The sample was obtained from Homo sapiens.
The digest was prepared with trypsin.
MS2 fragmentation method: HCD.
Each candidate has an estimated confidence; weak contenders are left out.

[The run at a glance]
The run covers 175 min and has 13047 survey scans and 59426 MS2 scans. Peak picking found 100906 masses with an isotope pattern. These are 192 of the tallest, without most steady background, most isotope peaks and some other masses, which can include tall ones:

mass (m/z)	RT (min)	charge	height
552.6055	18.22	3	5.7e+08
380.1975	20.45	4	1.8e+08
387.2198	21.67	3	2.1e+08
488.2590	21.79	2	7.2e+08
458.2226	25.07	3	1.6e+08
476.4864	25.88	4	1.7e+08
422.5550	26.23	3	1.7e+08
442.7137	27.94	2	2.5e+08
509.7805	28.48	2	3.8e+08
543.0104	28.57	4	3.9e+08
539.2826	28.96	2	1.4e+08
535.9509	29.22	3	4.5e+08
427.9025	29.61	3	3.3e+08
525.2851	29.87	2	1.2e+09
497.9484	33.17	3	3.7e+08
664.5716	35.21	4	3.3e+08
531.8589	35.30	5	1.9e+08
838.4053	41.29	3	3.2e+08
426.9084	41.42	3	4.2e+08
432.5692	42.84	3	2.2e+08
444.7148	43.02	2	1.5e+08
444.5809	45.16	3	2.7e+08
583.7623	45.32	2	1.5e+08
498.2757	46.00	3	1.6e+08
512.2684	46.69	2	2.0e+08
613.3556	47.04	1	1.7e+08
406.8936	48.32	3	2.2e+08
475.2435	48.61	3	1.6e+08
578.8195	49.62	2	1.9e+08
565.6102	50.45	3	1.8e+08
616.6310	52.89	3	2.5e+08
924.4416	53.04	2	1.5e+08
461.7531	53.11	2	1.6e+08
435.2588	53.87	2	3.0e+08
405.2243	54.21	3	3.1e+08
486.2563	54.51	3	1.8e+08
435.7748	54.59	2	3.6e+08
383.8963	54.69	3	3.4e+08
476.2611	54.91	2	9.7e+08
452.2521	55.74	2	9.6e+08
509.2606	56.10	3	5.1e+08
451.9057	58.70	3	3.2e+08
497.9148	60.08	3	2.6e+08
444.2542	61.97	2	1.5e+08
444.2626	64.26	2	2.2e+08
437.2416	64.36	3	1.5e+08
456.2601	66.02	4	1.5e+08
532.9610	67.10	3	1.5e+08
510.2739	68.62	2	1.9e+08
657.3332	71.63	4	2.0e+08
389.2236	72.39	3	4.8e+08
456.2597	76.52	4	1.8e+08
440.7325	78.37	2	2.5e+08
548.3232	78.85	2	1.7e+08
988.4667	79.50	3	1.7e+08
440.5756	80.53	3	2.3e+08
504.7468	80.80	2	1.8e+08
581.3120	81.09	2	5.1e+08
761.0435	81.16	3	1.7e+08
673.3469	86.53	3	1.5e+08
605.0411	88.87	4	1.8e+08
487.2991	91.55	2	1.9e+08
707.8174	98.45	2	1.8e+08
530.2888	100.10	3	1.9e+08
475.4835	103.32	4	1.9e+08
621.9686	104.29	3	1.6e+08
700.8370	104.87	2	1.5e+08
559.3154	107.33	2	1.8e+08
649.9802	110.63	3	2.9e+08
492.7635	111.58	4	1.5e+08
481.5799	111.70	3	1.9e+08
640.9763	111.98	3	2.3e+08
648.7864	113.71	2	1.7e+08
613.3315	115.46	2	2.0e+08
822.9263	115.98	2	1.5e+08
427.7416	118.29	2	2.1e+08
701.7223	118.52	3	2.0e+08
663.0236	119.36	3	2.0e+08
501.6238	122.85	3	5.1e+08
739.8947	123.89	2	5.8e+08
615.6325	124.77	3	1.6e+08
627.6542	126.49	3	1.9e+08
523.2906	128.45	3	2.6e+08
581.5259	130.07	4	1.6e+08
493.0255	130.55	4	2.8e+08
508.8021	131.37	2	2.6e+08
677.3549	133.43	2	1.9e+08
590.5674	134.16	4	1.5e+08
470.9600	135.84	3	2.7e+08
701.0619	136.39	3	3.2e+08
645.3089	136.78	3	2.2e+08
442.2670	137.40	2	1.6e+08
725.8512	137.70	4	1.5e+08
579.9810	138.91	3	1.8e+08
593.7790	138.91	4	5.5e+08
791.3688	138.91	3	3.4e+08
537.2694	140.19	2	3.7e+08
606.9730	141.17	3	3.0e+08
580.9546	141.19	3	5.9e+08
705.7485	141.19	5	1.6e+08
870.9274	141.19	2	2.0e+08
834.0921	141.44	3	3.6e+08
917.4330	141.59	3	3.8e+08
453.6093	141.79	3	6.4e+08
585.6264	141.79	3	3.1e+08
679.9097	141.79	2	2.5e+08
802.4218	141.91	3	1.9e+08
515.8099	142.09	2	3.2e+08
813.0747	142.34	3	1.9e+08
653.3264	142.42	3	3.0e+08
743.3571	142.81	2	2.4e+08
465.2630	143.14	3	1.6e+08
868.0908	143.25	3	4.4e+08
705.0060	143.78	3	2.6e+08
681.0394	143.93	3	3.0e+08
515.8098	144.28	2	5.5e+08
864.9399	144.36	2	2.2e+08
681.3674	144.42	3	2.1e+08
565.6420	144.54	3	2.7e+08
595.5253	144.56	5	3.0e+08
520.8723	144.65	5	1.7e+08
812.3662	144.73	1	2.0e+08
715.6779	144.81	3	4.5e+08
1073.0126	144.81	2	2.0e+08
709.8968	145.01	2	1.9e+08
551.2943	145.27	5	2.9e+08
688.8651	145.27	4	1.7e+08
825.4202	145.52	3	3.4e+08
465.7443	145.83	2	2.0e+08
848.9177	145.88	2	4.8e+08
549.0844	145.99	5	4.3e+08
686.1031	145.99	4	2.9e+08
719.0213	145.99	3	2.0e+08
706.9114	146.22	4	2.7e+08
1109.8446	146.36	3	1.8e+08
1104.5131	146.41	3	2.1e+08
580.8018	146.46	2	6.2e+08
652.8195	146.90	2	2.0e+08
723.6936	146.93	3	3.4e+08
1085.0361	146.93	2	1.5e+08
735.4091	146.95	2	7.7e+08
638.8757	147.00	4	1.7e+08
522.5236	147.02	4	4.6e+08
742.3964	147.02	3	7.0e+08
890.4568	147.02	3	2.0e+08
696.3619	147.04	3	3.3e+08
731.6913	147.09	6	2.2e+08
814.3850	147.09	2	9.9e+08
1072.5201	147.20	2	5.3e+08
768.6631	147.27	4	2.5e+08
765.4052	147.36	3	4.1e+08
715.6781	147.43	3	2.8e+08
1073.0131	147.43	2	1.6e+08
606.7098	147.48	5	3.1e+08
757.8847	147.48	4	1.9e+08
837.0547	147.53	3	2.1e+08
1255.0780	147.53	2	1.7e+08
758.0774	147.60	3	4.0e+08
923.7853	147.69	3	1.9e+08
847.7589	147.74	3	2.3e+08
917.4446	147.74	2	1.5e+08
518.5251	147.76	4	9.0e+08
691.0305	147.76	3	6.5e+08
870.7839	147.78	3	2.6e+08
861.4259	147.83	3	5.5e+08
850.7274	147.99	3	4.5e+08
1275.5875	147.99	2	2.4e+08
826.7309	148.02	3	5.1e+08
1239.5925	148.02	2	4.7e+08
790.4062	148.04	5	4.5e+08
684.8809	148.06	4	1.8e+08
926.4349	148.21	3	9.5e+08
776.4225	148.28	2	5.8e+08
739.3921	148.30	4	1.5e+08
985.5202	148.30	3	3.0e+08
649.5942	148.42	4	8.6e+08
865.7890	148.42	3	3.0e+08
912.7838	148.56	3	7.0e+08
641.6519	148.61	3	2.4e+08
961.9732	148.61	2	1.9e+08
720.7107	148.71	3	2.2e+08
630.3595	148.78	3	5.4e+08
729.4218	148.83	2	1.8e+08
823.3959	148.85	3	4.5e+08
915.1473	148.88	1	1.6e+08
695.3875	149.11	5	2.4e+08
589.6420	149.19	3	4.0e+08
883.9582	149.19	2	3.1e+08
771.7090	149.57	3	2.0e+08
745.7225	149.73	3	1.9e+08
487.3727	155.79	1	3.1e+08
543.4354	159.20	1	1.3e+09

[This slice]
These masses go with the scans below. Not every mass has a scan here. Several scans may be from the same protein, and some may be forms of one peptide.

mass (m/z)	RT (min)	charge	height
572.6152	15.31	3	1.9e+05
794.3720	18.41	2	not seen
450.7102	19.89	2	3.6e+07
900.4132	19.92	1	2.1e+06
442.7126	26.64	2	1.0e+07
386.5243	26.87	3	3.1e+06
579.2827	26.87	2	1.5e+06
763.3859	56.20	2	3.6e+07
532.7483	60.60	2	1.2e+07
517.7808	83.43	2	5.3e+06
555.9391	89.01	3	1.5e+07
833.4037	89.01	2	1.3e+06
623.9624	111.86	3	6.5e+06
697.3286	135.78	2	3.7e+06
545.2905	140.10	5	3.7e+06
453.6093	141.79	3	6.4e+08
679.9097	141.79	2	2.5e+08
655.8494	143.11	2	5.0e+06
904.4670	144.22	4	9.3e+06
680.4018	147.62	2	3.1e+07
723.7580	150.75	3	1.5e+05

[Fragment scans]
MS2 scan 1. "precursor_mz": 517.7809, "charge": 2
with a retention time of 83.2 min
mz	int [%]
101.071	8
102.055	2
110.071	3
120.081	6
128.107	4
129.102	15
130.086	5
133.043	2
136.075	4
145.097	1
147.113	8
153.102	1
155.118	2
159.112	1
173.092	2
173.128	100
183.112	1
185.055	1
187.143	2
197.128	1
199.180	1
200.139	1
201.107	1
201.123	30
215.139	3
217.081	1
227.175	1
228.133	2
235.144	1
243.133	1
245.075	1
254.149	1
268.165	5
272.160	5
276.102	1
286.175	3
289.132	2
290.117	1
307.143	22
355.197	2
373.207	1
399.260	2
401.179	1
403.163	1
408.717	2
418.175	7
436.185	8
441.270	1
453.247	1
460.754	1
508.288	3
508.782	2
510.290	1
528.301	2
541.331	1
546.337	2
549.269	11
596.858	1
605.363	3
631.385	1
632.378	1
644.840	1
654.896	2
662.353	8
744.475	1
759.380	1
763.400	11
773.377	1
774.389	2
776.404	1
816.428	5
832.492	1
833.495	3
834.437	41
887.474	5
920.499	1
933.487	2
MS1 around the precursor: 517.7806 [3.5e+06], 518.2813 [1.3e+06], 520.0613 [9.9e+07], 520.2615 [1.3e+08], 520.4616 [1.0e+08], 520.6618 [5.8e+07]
Peak assignments: y1+ +K at 147.113 | y2+ +C[Carbamidomethyl] at 307.143 | y3+ +E at 436.185 | y4+ +L at 549.269 | y5+ +L at 662.353 | y6+ +T at 763.400 | y7+ +A at 834.437 | b2+ +TV at 201.123 | b3+ +A at 272.160 | b4+ +T at 373.207 | y1-H2O+ at 129.102 | y1-NH3+ at 130.086 | y2-H2O+ at 289.132 | y2-NH3+ at 290.117 | y3-H2O+ at 418.175 | y7-H2O+ at 816.428 | y7-H2O++ at 408.717 | b2-H2O+ at 183.112 | b3-H2O+ at 254.149 | b4-H2O+ at 355.197 | a2+ at 173.128 | internal-AT-CO at 145.097 | internal-AT at 173.092 | internal-TL-CO at 187.143 | internal-TL-H2O at 197.128 | internal-LL-CO at 199.180 | internal-TL at 215.139 | internal-LL at 227.175 | internal-LE at 243.133 | internal-ATL-H2O at 268.165 | internal-ATL at 286.175 | internal-ATLL at 399.260 | internal-LEC[Carbamidomethyl] at 403.163 | immonium E at 102.055 | immonium C(cam) at 133.043
Putative IDs: {"TVATLLEC[Carbamidomethyl]K": "99%"}

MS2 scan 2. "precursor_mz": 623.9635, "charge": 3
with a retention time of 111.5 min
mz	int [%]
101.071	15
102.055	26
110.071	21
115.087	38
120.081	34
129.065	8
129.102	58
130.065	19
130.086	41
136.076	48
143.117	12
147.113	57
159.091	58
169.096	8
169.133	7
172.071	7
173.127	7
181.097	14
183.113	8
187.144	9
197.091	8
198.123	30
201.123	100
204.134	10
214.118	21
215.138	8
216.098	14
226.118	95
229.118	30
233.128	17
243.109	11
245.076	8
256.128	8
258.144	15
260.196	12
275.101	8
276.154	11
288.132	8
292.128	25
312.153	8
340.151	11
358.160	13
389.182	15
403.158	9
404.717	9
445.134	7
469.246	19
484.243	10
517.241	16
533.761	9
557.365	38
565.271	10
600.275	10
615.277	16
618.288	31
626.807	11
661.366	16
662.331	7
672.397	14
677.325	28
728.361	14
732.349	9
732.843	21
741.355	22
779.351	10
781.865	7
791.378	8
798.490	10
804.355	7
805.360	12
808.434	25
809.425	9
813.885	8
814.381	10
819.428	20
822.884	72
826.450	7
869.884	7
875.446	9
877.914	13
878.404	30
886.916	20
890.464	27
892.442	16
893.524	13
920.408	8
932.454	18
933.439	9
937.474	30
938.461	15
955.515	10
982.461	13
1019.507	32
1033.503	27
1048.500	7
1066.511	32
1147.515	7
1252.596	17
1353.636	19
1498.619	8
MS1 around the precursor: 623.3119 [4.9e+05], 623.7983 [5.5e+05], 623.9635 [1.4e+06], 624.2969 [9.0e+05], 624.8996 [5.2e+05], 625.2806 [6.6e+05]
Peak assignments: y1+ +K at 147.113 | y2+ +E at 276.154 | y6+ at 661.366 | y7+ +F at 808.434 | y7++ at 404.717 | y8+ +E at 937.474 | y8++ at 469.246 | y9+ +E at 1066.511 | y9++ at 533.761 | y10+ +W at 1252.596 | y10++ at 626.807 | y11+ +T at 1353.636 | y11++ at 677.325 | y12++ +Q at 741.355 | y13++ +Y at 822.884 | y14++ +Q at 886.916 | b2+ +PQ at 226.118 | b3+ +Y at 389.182 | b4+ +Q at 517.241 | b5+ +T at 618.288 | y1-H2O+ at 129.102 | y1-NH3+ at 130.086 | y2-H2O+ at 258.144 | y9-H2O+ at 1048.500 | y12-H2O++ at 732.349 | y12-NH3++ at 732.843 | y13-H2O++ at 813.885 | y13-NH3++ at 814.381 | y14-H2O++ at 877.914 | y14-NH3++ at 878.404 | b5-H2O+ at 600.275 | a2+ at 198.123 | internal-TW at 288.132 | internal-QY at 292.128 | immonium Q at 101.071 | immonium E at 102.055 | immonium F at 120.081 | immonium Y at 136.076 | immonium W at 159.091
Putative IDs: {"PQYQTWEEFSRAAEK": "99%"}
Apparently also in the isolation window: DIEAM[Oxidation]DPSILK, charge 2, m/z 624.31; its peaks: b2+ at 229.118 | y2+ at 260.196 | b3+ at 358.160 | y5+ at 557.365 | y7+ at 819.428 | y8+ at 890.464 | y9+ at 1019.507

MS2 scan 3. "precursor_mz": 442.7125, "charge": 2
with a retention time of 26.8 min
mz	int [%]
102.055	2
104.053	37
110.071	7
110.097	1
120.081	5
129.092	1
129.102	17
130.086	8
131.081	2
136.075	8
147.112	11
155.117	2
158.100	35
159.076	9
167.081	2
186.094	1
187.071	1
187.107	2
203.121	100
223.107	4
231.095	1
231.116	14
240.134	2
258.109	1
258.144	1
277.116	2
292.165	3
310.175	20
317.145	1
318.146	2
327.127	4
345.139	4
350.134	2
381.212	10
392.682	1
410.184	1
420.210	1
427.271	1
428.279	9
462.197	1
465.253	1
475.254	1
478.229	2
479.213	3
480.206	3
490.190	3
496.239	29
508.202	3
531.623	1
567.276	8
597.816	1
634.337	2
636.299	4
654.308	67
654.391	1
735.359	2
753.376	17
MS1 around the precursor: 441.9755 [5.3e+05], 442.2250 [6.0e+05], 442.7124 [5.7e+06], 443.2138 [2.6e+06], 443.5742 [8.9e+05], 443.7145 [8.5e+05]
Peak assignments: y1+ +K at 147.112 | y2+ +Y at 310.175 | y3+ +A at 381.212 | y4+ +D at 496.239 | y5+ +A at 567.276 | y6+ +S at 654.308 | y7+ +V at 753.376 | b2+ +MV at 231.116 | b3+ +S at 318.146 | y1-H2O+ at 129.102 | y1-NH3+ at 130.086 | y2-H2O+ at 292.165 | y4-H2O+ at 478.229 | y4-NH3+ at 479.213 | y6-H2O+ at 636.299 | y7-H2O+ at 735.359 | a2+ at 203.121 | internal-SA-CO at 131.081 | internal-SA at 159.076 | internal-AD at 187.071 | internal-VS at 187.107 | internal-VSA-H2O at 240.134 | internal-ADA at 258.109 | internal-VSA at 258.144 | internal-SADA at 345.139 | internal-DAY at 350.134 | immonium M at 104.053 | immonium Y at 136.075
Putative IDs: {"MVSADAYK": "99%"}

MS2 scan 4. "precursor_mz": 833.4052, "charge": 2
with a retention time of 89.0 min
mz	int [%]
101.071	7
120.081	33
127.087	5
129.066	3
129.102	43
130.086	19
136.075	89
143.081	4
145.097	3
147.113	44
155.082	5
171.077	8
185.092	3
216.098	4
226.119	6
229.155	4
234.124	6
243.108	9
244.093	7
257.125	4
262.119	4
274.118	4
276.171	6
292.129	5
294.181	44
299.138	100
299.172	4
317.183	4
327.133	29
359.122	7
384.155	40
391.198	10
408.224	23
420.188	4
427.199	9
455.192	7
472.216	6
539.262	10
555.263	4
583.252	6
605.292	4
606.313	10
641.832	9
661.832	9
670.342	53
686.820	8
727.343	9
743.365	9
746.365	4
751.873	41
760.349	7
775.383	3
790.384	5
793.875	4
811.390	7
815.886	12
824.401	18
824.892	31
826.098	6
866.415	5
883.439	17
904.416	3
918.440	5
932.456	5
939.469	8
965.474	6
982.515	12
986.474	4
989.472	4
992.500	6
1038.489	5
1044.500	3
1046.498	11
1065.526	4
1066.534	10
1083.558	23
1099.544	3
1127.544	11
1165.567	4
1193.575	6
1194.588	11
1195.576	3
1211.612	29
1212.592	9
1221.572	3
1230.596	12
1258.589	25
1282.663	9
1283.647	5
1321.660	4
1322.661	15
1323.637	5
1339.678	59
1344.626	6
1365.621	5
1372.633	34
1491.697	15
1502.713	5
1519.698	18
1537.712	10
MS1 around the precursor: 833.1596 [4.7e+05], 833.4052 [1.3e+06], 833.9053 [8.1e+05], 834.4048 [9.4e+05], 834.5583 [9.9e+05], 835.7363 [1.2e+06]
Peak assignments: y1+ +K at 147.113 | y2+ +F at 294.181 | y3+ +N at 408.224 | y4+ +M at 539.262 | y6+ +ST at 727.343 | y7+ +R at 883.439 | y8+ +V at 982.515 | y9+ +T at 1083.558 | y10+ +Q at 1211.612 | y10++ at 606.313 | y11+ +A at 1282.663 | y11++ at 641.832 | y12+ +G at 1339.678 | y12++ at 670.342 | y13++ +Y at 751.873 | b2+ +YY at 327.133 | b3+ +G at 384.155 | b4+ +A at 455.192 | b5+ +Q at 583.252 | b8+ +TVR at 939.469 | b10+ +ST at 1127.544 | b11+ +M at 1258.589 | b12+ +N at 1372.633 | b12++ at 686.820 | b13+ +F at 1519.698 | b13++ at 760.349 | y1-H2O+ at 129.102 | y1-NH3+ at 130.086 | y2-H2O+ at 276.171 | y3-NH3+ at 391.198 | y7-NH3+ at 866.415 | y8-NH3+ at 965.474 | y9-NH3+ at 1066.534 | y10-NH3+ at 1194.588 | y12-H2O+ at 1321.660 | y12-NH3+ at 1322.661 | y12-NH3++ at 661.832 | y13-NH3++ at 743.365 | a2+ at 299.138 | a4+ at 427.199 | a10+ at 1099.544 | a11+ at 1230.596 | a12+ at 1344.626 | a13+ at 1491.697 | parent-H2O++ at 824.401 | parent-NH3++ at 824.892 | internal-GA at 129.066 | internal-NF-CO at 234.124 | internal-GAQ at 257.125 | internal-NF at 262.119 | internal-YGA at 292.129 | internal-YGAQ at 420.188 | immonium Q at 101.071 | immonium F at 120.081 | immonium Y at 136.075
Putative IDs: {"YYGAQTVRSTMNFK": "99%"}

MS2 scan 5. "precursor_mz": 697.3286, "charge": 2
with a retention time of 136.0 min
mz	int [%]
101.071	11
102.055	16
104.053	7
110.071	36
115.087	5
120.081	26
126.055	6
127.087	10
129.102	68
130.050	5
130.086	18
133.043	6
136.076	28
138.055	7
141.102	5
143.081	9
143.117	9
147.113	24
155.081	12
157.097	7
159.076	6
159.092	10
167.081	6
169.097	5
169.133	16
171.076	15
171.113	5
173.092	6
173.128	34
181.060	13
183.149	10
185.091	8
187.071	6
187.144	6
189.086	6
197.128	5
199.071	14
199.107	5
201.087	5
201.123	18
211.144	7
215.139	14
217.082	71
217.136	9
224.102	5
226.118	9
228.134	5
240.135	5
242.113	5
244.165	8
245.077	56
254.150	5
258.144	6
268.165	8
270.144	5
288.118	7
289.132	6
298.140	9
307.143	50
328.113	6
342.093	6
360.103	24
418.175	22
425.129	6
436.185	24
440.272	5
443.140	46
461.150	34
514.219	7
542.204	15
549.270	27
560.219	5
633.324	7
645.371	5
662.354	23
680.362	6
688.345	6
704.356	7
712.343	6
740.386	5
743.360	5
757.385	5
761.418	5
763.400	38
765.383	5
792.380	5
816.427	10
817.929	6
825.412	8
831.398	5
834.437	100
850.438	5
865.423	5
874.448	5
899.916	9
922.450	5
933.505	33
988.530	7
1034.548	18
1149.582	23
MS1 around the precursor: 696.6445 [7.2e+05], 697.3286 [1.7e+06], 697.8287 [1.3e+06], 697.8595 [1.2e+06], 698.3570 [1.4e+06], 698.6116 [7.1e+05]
Against scan 1, this peptide measures about 359.10 Da heavier. The peaks in common include scan 1's y1+, y2+, y3+, y4+, y5+, y6+ and y7+. Shifted by that mass: scan 1's b2+ to 560.219 (b5+ here).
Peak assignments: y1+ +K at 147.113 | y2+ +C[Carbamidomethyl] at 307.143 | y3+ +E at 436.185 | y4+ +L at 549.270 | y5+ +L at 662.354 | y6+ +T at 763.400 | y7+ +A at 834.437 | y8+ +V at 933.505 | y9+ +T at 1034.548 | y10+ +D at 1149.582 | b2+ +DE at 245.077 | b3+ +D at 360.103 | b4+ +T at 461.150 | b5+ +V at 560.219 | y1-H2O+ at 129.102 | y1-NH3+ at 130.086 | y2-H2O+ at 289.132 | y3-H2O+ at 418.175 | y7-H2O+ at 816.427 | b3-H2O+ at 342.093 | b4-H2O+ at 443.140 | b5-H2O+ at 542.204 | a2+ at 217.082 | internal-VA-CO at 143.117 | internal-AT-H2O at 155.081 | internal-VA at 171.113 | internal-AT at 173.092 | internal-TV-CO at 173.128 | internal-TL-CO at 187.144 | internal-TL-H2O at 197.128 | internal-TV at 201.123 | internal-TL at 215.139 | immonium E at 102.055 | immonium C(cam) at 133.043
Putative IDs: {"DEDTVATLLEC[Carbamidomethyl]K": "99%"}

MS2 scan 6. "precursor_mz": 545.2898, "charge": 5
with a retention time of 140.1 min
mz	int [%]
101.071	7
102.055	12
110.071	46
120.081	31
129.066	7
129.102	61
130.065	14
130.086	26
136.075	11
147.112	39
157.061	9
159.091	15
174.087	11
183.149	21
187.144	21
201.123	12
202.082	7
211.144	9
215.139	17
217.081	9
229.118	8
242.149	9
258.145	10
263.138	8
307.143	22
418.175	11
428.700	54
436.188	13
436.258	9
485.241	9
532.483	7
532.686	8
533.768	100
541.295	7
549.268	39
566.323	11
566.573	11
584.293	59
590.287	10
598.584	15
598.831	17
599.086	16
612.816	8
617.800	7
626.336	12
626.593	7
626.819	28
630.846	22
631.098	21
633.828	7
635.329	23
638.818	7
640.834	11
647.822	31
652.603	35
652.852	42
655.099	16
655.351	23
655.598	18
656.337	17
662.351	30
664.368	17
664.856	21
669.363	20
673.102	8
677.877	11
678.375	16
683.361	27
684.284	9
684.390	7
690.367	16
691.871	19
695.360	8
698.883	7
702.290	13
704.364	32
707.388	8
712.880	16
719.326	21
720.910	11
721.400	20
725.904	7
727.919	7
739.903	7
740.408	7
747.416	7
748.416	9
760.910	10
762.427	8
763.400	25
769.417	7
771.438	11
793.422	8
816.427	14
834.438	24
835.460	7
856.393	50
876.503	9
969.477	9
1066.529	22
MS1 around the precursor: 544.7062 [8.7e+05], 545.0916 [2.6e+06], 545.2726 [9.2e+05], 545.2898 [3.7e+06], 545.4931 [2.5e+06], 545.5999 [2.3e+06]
Peak assignments: y1+ +K at 147.112 | y4+ +QWE at 590.287 | y6+ +HE at 856.393 | y6++ at 428.700 | y7+ +I at 969.477 | y7++ at 485.241 | y8+ +P at 1066.529 | y8++ at 533.768 | y9++ +T at 584.293 | y10++ +I at 640.834 | b2+ +NS at 202.082 | y1-H2O+ at 129.102 | y1-NH3+ at 130.086 | y2-H2O+ at 258.145 | b12-NH3++ at 656.337 | b13-NH3++ at 712.880 | a2+ at 174.087 | immonium Q at 101.071 | immonium E at 102.055 | immonium H at 110.071 | immonium W at 159.091
Putative IDs: {"NSEELRSRIVSGIITPIHEQWEK with an M+1 precursor": "98%"}

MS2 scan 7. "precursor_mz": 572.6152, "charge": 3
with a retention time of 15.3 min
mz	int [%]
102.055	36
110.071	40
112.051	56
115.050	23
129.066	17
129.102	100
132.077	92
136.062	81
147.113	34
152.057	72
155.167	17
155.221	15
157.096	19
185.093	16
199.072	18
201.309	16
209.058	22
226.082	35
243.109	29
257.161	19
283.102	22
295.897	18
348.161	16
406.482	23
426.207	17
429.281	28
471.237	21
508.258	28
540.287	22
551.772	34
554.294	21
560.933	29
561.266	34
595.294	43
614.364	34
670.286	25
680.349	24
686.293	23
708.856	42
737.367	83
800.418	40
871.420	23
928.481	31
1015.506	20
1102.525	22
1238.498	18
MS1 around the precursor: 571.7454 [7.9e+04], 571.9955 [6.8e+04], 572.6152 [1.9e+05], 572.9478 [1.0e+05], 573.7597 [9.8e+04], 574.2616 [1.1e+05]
Peak assignments: y1+ +K at 147.113 | y4+ +GPK at 429.281 | y6+ +GQ at 614.364 | y8+ +GE at 800.418 | y10+ +GA at 928.481 | y11+ +S at 1015.506 | y11++ at 508.258 | y12++ +S at 551.772 | y13++ +S at 595.294 | y15++ +GL at 680.349 | y16++ +G at 708.856 | y17++ +G at 737.367 | b2+ +NQ at 243.109 | y1-H2O+ at 129.102 | b2-NH3+ at 226.082 | b3-NH3+ at 283.102 | immonium E at 102.055
Putative IDs: {"NQGGGLSSSGAGEGQGPKK": "99%"}

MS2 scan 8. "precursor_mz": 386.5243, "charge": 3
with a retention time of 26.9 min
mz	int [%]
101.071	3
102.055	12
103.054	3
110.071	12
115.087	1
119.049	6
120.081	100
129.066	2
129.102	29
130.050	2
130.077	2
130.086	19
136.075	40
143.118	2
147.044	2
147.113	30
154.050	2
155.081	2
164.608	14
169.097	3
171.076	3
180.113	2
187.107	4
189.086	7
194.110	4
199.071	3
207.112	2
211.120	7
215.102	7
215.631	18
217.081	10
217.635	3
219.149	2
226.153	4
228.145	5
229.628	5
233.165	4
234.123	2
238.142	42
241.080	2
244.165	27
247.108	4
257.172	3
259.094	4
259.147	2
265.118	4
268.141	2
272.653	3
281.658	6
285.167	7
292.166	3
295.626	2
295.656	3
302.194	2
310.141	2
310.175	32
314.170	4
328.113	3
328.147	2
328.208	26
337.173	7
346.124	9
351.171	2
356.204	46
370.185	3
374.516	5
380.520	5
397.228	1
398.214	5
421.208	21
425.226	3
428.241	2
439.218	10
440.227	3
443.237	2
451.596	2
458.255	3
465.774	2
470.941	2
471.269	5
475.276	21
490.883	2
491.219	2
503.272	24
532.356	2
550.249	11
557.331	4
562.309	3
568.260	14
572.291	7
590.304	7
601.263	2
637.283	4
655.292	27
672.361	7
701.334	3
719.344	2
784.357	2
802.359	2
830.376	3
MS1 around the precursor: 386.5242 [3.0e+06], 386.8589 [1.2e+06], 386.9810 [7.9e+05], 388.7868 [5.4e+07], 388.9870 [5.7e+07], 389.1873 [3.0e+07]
Peak assignments: y1+ +K at 147.113 | y2+ +Y at 310.175 | y3+ +E at 439.218 | y4+ +E at 568.260 | y5+ +S at 655.292 | y5++ at 328.147 | y6+ +F at 802.359 | b2+ +AR at 228.145 | b3+ +G at 285.167 | b4+ +A at 356.204 | b5+ +F at 503.272 | b6+ +S at 590.304 | b6++ at 295.656 | b7+ +E at 719.344 | y1-H2O+ at 129.102 | y1-NH3+ at 130.086 | y2-H2O+ at 292.166 | y3-H2O+ at 421.208 | y4-H2O+ at 550.249 | y5-H2O+ at 637.283 | b2-NH3+ at 211.120 | b3-NH3+ at 268.141 | b6-H2O+ at 572.291 | b7-H2O+ at 701.334 | b7-H2O++ at 351.171 | b8-H2O+ at 830.376 | a3+ at 257.172 | a4+ at 328.208 | a5+ at 475.276 | a6+ at 562.309 | parent-H2O+++ at 380.520 | internal-GA-CO at 101.071 | internal-GA at 129.066 | internal-SE-CO at 189.086 | internal-SE-H2O at 199.071 | internal-SE at 217.081 | internal-EE-H2O at 241.080 | internal-EE at 259.094 | internal-SEE-H2O at 328.113 | internal-SEE at 346.124 | immonium E at 102.055 | immonium F at 120.081 | immonium Y at 136.075
Putative IDs: {"ARGAFSEEYK": "99%"}

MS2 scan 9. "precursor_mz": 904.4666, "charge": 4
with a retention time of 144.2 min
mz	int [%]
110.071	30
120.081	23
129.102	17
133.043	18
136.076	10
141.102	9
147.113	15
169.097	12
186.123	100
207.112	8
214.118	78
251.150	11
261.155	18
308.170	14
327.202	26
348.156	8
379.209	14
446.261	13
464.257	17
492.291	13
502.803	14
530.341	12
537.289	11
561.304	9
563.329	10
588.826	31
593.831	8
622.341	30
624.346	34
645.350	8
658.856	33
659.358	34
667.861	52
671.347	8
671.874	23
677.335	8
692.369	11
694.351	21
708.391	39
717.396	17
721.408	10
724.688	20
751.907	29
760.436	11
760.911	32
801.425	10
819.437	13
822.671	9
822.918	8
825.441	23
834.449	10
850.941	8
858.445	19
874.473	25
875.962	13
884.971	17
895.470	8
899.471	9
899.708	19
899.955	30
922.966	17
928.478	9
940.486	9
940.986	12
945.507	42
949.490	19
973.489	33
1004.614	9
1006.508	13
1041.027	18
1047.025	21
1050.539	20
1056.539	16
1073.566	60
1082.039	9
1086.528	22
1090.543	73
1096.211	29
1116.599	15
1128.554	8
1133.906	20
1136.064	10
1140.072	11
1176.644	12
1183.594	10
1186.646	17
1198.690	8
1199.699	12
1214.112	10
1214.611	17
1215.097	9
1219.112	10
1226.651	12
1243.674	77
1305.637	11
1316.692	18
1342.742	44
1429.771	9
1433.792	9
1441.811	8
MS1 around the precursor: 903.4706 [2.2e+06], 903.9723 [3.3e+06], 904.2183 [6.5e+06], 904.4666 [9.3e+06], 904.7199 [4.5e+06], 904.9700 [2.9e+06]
Peak assignments: y1+ +K at 147.113 | y2+ +N at 261.155 | y4+ +RI at 530.341 | y6+ +TE at 760.436 | y7+ +N at 874.473 | y8+ +A at 945.507 | y9+ +Q at 1073.566 | y9++ at 537.289 | y10+ +I at 1186.646 | y10++ at 593.831 | y11+ +G at 1243.674 | y12+ +V at 1342.742 | y12++ at 671.874 | y13+ +V at 1441.811 | y13++ at 721.408 | y14++ +C[Carbamidomethyl] at 801.425 | y15++ +N at 858.445 | y16++ +E at 922.966 | y17++ +T at 973.489 | y18++ +F at 1047.025 | y19++ +S at 1090.543 | y20++ +V at 1140.072 | y21++ +S at 1183.594 | y22++ +A at 1219.112 | y29+++ at 1050.539 | y31+++ +LH at 1133.906 | b2+ +NV at 214.118 | b3+ +L at 327.202 | b4+ +H at 464.257 | b8++ at 446.261 | b9++ +L at 502.803 | b11+ +GD at 1176.644 | b11++ at 588.826 | b12++ +A at 624.346 | b13++ +S at 667.861 | b14+ +V at 1433.792 | b14++ at 717.396 | b15++ +S at 760.911 | b16++ +F at 834.449 | b17++ +T at 884.971 | b18++ +E at 949.490 | b19++ +N at 1006.508 | b19+++ at 671.347 | b20++ +C[Carbamidomethyl] at 1086.528 | b20+++ at 724.688 | b21++ +V at 1136.064 | b23++ +VG at 1214.112 | y1-H2O+ at 129.102 | y8-NH3+ at 928.478 | y9-NH3+ at 1056.539 | y11-NH3+ at 1226.651 | b13-H2O++ at 658.856 | b14-H2O++ at 708.391 | b15-H2O++ at 751.907 | b16-H2O++ at 825.441 | b17-H2O++ at 875.962 | b18-H2O++ at 940.486 | b18-NH3++ at 940.986 | a2+ at 186.123 | parent-H2O++++ at 899.471 | parent-NH3++++ at 899.708 | internal-LH at 251.150 | immonium H at 110.071 | immonium F at 120.081 | immonium C(cam) at 133.043 | b13-H2O++ isotope at 659.358 | parent-NH3++++ isotope at 899.955 | b23++ isotope at 1214.611
Putative IDs: {"NVLHSARLLGDASVSFTENC[Carbamidomethyl]VVGIQANTERINK with an M+2 precursor": "99%"}

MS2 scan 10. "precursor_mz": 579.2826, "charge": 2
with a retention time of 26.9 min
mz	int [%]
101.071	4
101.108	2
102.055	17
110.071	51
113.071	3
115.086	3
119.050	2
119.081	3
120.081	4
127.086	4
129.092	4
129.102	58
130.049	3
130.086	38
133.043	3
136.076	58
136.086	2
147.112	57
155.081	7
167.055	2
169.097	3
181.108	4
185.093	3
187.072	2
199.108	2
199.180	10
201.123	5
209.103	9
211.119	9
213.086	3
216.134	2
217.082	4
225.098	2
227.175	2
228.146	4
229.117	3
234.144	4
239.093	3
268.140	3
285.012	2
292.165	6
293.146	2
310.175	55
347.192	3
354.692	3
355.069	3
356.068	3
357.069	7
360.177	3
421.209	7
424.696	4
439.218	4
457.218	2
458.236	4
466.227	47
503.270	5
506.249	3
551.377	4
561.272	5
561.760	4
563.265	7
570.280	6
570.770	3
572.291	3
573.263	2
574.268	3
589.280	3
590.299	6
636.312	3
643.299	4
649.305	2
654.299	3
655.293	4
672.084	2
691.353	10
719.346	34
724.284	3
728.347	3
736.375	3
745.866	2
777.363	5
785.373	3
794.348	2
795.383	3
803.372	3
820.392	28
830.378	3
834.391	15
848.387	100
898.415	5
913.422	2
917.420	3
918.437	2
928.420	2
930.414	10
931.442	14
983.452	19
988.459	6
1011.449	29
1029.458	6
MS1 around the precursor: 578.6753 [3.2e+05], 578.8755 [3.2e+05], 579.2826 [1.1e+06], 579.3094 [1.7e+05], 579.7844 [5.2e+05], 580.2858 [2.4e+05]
Same neutral mass as scan 8, at another charge and at about the same time. Shared peaks include that scan's b2+, b5+, b6+, b7+, y1+, y2+, y3+ and y5+.
Peak assignments: y1+ +K at 147.112 | y2+ +Y at 310.175 | y3+ +E at 439.218 | y5+ +SE at 655.293 | y8+ +GAF at 930.414 | b2+ +AR at 228.146 | b5+ +GAF at 503.270 | b6+ +S at 590.299 | b7+ +E at 719.346 | b7++ at 360.177 | b8+ +E at 848.387 | b8++ at 424.696 | b9+ +Y at 1011.449 | y1-H2O+ at 129.102 | y1-NH3+ at 130.086 | y2-H2O+ at 292.165 | y2-NH3+ at 293.146 | y3-H2O+ at 421.209 | b2-NH3+ at 211.119 | b3-NH3+ at 268.140 | b6-H2O+ at 572.291 | b8-H2O+ at 830.378 | a7+ at 691.353 | a8+ at 820.392 | a9+ at 983.452 | parent-H2O++ at 570.280 | parent-NH3++ at 570.770 | internal-SE at 217.082 | immonium K at 101.108 | immonium E at 102.055 | immonium F at 120.081 | immonium Y at 136.076
Putative IDs: {"ARGAFSEEYK": "99%"}

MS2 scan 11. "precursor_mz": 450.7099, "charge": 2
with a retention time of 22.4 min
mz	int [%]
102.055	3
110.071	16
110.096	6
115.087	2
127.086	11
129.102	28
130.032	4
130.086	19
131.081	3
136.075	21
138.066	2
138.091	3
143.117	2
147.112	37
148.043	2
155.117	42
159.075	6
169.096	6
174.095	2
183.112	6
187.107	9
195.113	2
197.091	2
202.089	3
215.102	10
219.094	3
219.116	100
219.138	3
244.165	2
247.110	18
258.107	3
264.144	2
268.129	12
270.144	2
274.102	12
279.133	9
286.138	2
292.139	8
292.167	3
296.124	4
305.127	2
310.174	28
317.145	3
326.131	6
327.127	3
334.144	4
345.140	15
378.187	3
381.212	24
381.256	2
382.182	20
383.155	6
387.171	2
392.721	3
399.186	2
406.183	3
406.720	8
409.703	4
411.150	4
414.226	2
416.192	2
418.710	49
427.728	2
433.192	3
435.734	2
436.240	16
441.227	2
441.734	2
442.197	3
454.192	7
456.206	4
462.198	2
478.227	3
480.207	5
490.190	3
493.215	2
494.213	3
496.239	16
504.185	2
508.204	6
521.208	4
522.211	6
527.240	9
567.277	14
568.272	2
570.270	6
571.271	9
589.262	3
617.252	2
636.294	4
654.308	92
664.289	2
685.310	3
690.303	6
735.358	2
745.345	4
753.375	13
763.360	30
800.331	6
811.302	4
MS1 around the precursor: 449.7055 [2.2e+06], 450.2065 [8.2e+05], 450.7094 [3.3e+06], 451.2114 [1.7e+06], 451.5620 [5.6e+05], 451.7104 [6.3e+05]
Against scan 3, this peptide measures about 15.99 Da heavier. The peaks in common include that scan's y1+, y2+, y3+, y4+, y5+, y6+ and y7+. Shifted by that mass: scan 3's b2+ to 247.110, b3+ to 334.144.
Peak assignments: y1+ +K at 147.112 | y2+ +Y at 310.174 | y3+ +A at 381.212 | y4+ +D at 496.239 | y5+ +A at 567.277 | y6+ +S at 654.308 | y7+ +V at 753.375 | b2+ +M[Oxidation]V at 247.110 | b3+ +S at 334.144 | y1-H2O+ at 129.102 | y1-NH3+ at 130.086 | y2-H2O+ at 292.167 | y4-H2O+ at 478.227 | y6-H2O+ at 636.294 | y7-H2O+ at 735.358 | b2-CH4SO+ at 183.112 | b3-CH4SO+ at 270.144 | b4-H2O+ at 387.171 | b5-CH4SO+ at 456.206 | b7-CH4SO+ at 690.303 | a2+ at 219.116 | parent-CH4SO++ at 418.710 | parent-NH3++ at 442.197 | internal-SA-CO at 131.081 | internal-SA at 159.075 | internal-VS-H2O at 169.096 | internal-VS at 187.107 | internal-ADA at 258.107 | internal-SAD at 274.102 | internal-SADA at 345.140 | immonium Y at 136.075
Putative IDs: {"M[Oxidation]VSADAYK": "99%"}

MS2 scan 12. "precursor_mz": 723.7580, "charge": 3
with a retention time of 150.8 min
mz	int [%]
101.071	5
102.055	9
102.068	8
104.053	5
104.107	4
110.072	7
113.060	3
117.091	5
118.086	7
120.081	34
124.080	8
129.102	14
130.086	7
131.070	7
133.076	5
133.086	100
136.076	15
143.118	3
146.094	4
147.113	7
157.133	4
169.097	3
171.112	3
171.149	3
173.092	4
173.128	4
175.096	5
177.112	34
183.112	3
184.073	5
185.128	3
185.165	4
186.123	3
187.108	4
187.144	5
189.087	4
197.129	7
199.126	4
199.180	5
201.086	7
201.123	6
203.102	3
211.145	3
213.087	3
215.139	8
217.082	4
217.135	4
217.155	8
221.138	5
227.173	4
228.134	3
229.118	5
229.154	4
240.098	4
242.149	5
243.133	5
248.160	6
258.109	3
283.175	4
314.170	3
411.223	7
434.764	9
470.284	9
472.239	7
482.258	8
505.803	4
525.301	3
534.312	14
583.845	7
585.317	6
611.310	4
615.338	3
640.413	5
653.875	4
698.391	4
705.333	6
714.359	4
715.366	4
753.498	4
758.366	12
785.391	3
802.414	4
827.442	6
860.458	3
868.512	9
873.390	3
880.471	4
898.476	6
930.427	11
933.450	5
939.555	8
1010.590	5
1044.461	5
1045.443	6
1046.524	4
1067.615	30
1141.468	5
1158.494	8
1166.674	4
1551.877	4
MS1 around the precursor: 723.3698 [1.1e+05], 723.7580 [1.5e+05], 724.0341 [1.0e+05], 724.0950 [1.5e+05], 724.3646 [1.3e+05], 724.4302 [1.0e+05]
Peak assignments: y1+ +V at 118.086 | y2+ +V at 217.155 | b6+ at 640.413 | b7+ +L at 753.498 | b8+ +D at 868.512 | b8++ at 434.764 | b9+ +A at 939.555 | b9++ at 470.284 | b10+ +A at 1010.590 | b10++ at 505.803 | b11+ +G at 1067.615 | b11++ at 534.312 | b12+ +V at 1166.674 | b12++ at 583.845 | b11-H2O++ at 525.301 | b14-H2O++ at 653.875 | a2+ at 171.149 | immonium E at 102.055
Putative IDs: {"VVRTALLDAAGVASLLTTAEVV": "90%"}

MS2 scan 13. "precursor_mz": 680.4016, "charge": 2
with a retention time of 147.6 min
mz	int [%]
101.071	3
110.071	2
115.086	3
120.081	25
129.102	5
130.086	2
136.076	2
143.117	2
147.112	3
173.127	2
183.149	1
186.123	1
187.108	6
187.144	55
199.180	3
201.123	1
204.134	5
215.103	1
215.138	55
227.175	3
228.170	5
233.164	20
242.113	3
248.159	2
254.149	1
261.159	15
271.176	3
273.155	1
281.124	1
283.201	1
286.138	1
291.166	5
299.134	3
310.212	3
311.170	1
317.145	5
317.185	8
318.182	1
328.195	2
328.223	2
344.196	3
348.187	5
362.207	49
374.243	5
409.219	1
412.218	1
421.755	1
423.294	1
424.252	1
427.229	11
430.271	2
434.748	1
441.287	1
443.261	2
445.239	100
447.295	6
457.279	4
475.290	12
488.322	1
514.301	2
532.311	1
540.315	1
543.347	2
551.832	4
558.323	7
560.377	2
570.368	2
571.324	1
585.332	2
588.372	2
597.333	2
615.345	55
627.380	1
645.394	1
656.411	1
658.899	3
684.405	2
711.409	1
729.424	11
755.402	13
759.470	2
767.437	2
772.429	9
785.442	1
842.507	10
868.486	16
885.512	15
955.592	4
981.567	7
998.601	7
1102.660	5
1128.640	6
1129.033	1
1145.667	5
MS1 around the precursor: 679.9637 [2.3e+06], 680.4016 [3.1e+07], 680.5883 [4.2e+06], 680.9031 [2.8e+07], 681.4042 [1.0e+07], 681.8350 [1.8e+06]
Peak assignments: y1+ +K at 147.112 | y2+ +G at 204.134 | y3+ +S at 291.166 | y4+ +G at 348.187 | y5+ +P at 445.239 | y6+ +L at 558.323 | y7+ +G at 615.345 | y8+ +R[Deamidated] at 772.429 | y9+ +L at 885.512 | y9++ at 443.261 | y10+ +I at 998.601 | y11+ +F at 1145.667 | b2+ +TL at 215.138 | b3+ +F at 362.207 | b4+ +I at 475.290 | b5+ +L at 588.372 | y1-H2O+ at 129.102 | y1-NH3+ at 130.086 | y2-H2O+ at 186.123 | y2-NH3+ at 187.108 | y3-H2O+ at 273.155 | y5-H2O+ at 427.229 | y6-H2O+ at 540.315 | y7-H2O+ at 597.333 | y8-NH3+ at 755.402 | y9-NH3+ at 868.486 | y9-NH3++ at 434.748 | y10-NH3+ at 981.567 | y11-NH3+ at 1128.640 | b3-H2O+ at 344.196 | b4-H2O+ at 457.279 | b5-H2O+ at 570.368 | a2+ at 187.144 | a4+ at 447.295 | a5+ at 560.377 | internal-IL-CO at 199.180 | internal-IL at 227.175 | internal-LF-CO at 233.164 | internal-PGS at 242.113 | internal-LF at 261.159 | internal-LR[Deamidated] at 271.176 | internal-PGSG at 299.134 | internal-LR[Deamidated]G at 328.195 | internal-LFI at 374.243 | immonium F at 120.081
Putative IDs: {"TLFILR[Deamidated]GLPGSGK": "90%"}

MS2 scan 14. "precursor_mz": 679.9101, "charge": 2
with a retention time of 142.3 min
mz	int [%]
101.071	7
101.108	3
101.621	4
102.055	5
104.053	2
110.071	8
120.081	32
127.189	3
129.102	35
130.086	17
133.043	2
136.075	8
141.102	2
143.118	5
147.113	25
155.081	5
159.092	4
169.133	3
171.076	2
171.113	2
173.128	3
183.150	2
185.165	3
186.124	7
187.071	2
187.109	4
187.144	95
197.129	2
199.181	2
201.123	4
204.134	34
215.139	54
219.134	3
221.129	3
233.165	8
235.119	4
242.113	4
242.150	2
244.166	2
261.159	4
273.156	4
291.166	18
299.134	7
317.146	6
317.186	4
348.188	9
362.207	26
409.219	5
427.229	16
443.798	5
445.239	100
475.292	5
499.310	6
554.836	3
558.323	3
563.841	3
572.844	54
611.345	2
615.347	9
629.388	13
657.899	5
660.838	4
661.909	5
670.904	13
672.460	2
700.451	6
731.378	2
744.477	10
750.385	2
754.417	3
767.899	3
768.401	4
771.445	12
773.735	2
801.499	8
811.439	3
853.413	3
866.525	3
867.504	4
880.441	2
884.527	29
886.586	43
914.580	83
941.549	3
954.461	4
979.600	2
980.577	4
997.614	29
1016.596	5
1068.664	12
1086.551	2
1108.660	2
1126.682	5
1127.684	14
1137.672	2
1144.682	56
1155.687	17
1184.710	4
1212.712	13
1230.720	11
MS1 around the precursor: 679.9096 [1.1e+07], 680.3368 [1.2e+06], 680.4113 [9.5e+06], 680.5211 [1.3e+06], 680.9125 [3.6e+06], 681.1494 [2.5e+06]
Compared with scan 13, this peptide measures about 0.98 Da lighter. Recurring here: that scan's b4+, y1+, y2+, y3+, y4+, y5+, y6+ and y7+. Shifted by that mass: scan 13's y8+ to 771.445, y9+ to 884.527, y10+ to 997.614, y11+ to 1144.682.
Peak assignments: y1+ +K at 147.113 | y2+ +G at 204.134 | y3+ +S at 291.166 | y4+ +G at 348.188 | y5+ +P at 445.239 | y6+ +L at 558.323 | y7+ +G at 615.347 | y8+ +R at 771.445 | y9+ +L at 884.527 | y10+ +I at 997.614 | y10++ at 499.310 | y11+ +F at 1144.682 | y11++ at 572.844 | y12++ +L at 629.388 | b2+ +TL at 215.139 | b3+ +F at 362.207 | b4+ +I at 475.292 | b6+ +LR at 744.477 | b7+ +G at 801.499 | b8+ +L at 914.580 | b10+ +PG at 1068.664 | b11+ +S at 1155.687 | b12+ +G at 1212.712 | y1-H2O+ at 129.102 | y1-NH3+ at 130.086 | y2-H2O+ at 186.124 | y2-NH3+ at 187.109 | y3-H2O+ at 273.156 | y5-H2O+ at 427.229 | y8-NH3+ at 754.417 | y9-H2O+ at 866.525 | y9-NH3+ at 867.504 | y10-H2O+ at 979.600 | y11-H2O+ at 1126.682 | y11-H2O++ at 563.841 | b2-H2O+ at 197.129 | b11-H2O+ at 1137.672 | a2+ at 187.144 | a8+ at 886.586 | a11+ at 1127.684 | a12+ at 1184.710 | parent-H2O++ at 670.904 | internal-GL-CO at 143.118 | internal-PG at 155.081 | internal-GL at 171.113 | internal-LF-CO at 233.165 | internal-PGS at 242.113 | internal-LF at 261.159 | internal-PGSG at 299.134 | immonium K at 101.108 | immonium F at 120.081
Putative IDs: {"TLFILRGLPGSGK": "99%"}

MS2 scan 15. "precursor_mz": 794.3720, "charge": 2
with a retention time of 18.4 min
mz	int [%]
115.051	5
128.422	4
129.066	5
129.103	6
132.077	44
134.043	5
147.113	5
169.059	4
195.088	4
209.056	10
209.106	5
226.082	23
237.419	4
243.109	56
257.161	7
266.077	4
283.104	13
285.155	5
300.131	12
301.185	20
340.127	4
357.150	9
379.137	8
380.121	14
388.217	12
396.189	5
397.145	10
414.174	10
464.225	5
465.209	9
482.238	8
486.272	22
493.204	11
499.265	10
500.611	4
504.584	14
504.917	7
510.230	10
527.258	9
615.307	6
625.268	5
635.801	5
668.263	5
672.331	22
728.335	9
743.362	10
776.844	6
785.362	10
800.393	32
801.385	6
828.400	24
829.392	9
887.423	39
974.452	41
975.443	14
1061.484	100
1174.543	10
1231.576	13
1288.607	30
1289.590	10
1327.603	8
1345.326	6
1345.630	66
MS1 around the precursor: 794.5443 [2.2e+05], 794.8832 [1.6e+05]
Compared with scan 7, this peptide measures about 128.09 Da lighter. The peaks in common include that scan's b2+ and y1+. Moved by the same mass: scan 7's y4+ to 301.185 (y3+ here), y6+ to 486.272 (y5+ here), y8+ to 672.331 (y7+ here), y10+ to 800.393 (y9+ here), y11+ to 887.423 (y10+ here).
Peak assignments: y1+ +K at 147.113 | y3+ +GP at 301.185 | y5+ +GQ at 486.272 | y6+ +E at 615.307 | y7+ +G at 672.331 | y8+ +A at 743.362 | y9+ +G at 800.393 | y10+ +S at 887.423 | y11+ +S at 974.452 | y12+ +S at 1061.484 | y14+ +GL at 1231.576 | y15+ +G at 1288.607 | y16+ +G at 1345.630 | b2+ +NQ at 243.109 | b3+ +G at 300.131 | b4+ +G at 357.150 | b5+ +G at 414.174 | b6+ +L at 527.258 | y1-H2O+ at 129.103 | y15-H2O++ at 635.801 | y16-H2O+ at 1327.603 | y17-H2O++ at 728.335 | b2-NH3+ at 226.082 | b3-NH3+ at 283.104 | b4-NH3+ at 340.127 | b5-NH3+ at 397.145 | b6-NH3+ at 510.230 | a6+ at 499.265 | parent-H2O++ at 785.362 | internal-GG at 115.051 | internal-GA at 129.066 | internal-GGGL at 285.155
Putative IDs: {"NQGGGLSSSGAGEGQGPK": "99%"}

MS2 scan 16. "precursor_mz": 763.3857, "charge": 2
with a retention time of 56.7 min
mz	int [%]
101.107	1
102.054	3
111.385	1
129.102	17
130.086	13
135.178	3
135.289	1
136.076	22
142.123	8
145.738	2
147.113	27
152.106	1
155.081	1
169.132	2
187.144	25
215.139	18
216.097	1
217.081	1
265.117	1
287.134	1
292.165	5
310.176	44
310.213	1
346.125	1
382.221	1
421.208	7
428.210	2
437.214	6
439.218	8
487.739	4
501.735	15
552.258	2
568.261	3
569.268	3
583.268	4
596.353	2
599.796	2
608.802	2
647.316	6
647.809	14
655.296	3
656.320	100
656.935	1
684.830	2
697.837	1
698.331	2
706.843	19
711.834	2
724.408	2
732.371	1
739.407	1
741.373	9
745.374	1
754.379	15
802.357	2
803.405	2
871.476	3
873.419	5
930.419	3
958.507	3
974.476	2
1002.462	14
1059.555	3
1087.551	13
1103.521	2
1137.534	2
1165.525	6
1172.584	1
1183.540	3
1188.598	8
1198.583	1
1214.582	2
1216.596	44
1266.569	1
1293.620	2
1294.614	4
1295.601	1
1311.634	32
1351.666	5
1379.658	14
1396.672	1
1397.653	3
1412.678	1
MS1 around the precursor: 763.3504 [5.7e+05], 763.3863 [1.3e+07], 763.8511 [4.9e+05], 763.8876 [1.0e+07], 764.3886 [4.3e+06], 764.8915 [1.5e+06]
Relative to scan 8, the neutral mass is about 368.21 Da heavier. The peaks in common include that scan's y1+, y2+, y3+, y4+, y5+ and y6+. Moved by the same mass: that scan's b2+ to 596.353 (b6+ here), b4+ to 724.408 (b8+ here), b5+ to 871.476 (b9+ here), b6+ to 958.507 (b10+ here), b7+ to 1087.551 (b11+ here).
Peak assignments: y1+ +K at 147.113 | y2+ +Y at 310.176 | y3+ +E at 439.218 | y4+ +E at 568.261 | y5+ +S at 655.296 | y6+ +F at 802.357 | y8+ +GA at 930.419 | y11+ +GAR at 1214.582 | y12+ +P at 1311.634 | y12++ at 656.320 | y13+ +T at 1412.678 | y13++ at 706.843 | b2+ +IT at 215.139 | b6+ at 596.353 | b8+ +GA at 724.408 | b9+ +F at 871.476 | b10+ +S at 958.507 | b11+ +E at 1087.551 | b12+ +E at 1216.596 | b12++ at 608.802 | b13+ +Y at 1379.658 | y1-H2O+ at 129.102 | y1-NH3+ at 130.086 | y2-H2O+ at 292.165 | y3-H2O+ at 421.208 | y12-H2O+ at 1293.620 | y12-NH3+ at 1294.614 | y12-H2O++ at 647.316 | y12-NH3++ at 647.809 | y13-H2O++ at 697.837 | y13-NH3++ at 698.331 | b12-H2O+ at 1198.583 | b12-H2O++ at 599.796 | a2+ at 187.144 | a11+ at 1059.555 | a12+ at 1188.598 | a13+ at 1351.666 | parent-H2O++ at 754.379 | internal-PG at 155.081 | internal-SE at 217.081 | internal-SEE at 346.125 | internal-PGAR at 382.221 | immonium K at 101.107 | immonium E at 102.054 | immonium Y at 136.076
Putative IDs: {"ITPGARGAFSEEYK": "99%"}

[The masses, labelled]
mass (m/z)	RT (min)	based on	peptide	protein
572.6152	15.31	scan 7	NQGGGLSSSGAGEGQGPKK	EPRS1
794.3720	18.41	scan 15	NQGGGLSSSGAGEGQGPK	EPRS1
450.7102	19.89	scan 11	M[Oxidation]VSADAYK	CNP
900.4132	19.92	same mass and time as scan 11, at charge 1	M[Oxidation]VSADAYK	CNP
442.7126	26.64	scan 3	MVSADAYK	CNP
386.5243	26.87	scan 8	ARGAFSEEYK	CNP
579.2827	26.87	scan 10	ARGAFSEEYK	CNP
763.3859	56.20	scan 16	ITPGARGAFSEEYK	CNP
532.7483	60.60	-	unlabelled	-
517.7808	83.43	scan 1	TVATLLEC[Carbamidomethyl]K	CNP
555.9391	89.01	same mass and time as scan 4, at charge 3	YYGAQTVRSTMNFK	FH
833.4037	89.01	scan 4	YYGAQTVRSTMNFK	FH
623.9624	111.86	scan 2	PQYQTWEEFSRAAEK	SRP9
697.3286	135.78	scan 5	DEDTVATLLEC[Carbamidomethyl]K	CNP
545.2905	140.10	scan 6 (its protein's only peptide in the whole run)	NSEELRSRIVSGIITPIHEQWEK with an M+1 precursor	PSMF1 (rests on one peptide)
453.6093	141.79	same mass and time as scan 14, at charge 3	TLFILRGLPGSGK	CNP
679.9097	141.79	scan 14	TLFILRGLPGSGK	CNP
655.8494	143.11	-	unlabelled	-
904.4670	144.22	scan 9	NVLHSARLLGDASVSFTENC[Carbamidomethyl]VVGIQANTERINK with an M+2 precursor	FH
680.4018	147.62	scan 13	TLFILR[Deamidated]GLPGSGK	CNP
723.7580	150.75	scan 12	VVRTALLDAAGVASLLTTAEVV	HSPD1

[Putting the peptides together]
- Scans 1, 3, 5, 8, 10, 11, 13, 14 and 16: 6 peptides of 2',3'-cyclic-nucleotide 3'-phosphodiesterase (CNP, P09543). These scans cover residues 39-63 and 80-101 of its 421 residues.
- Scans 4 and 9: 2 peptides of Fumarate hydratase, mitochondrial (FH, P07954). These scans cover residues 67-80 and 415-447 of its 510 residues.
- Scans 7 and 15: 2 peptides of Bifunctional glutamate/proline--tRNA ligase (EPRS1, P07814). These scans cover residues 992-1010 of its 1512 residues.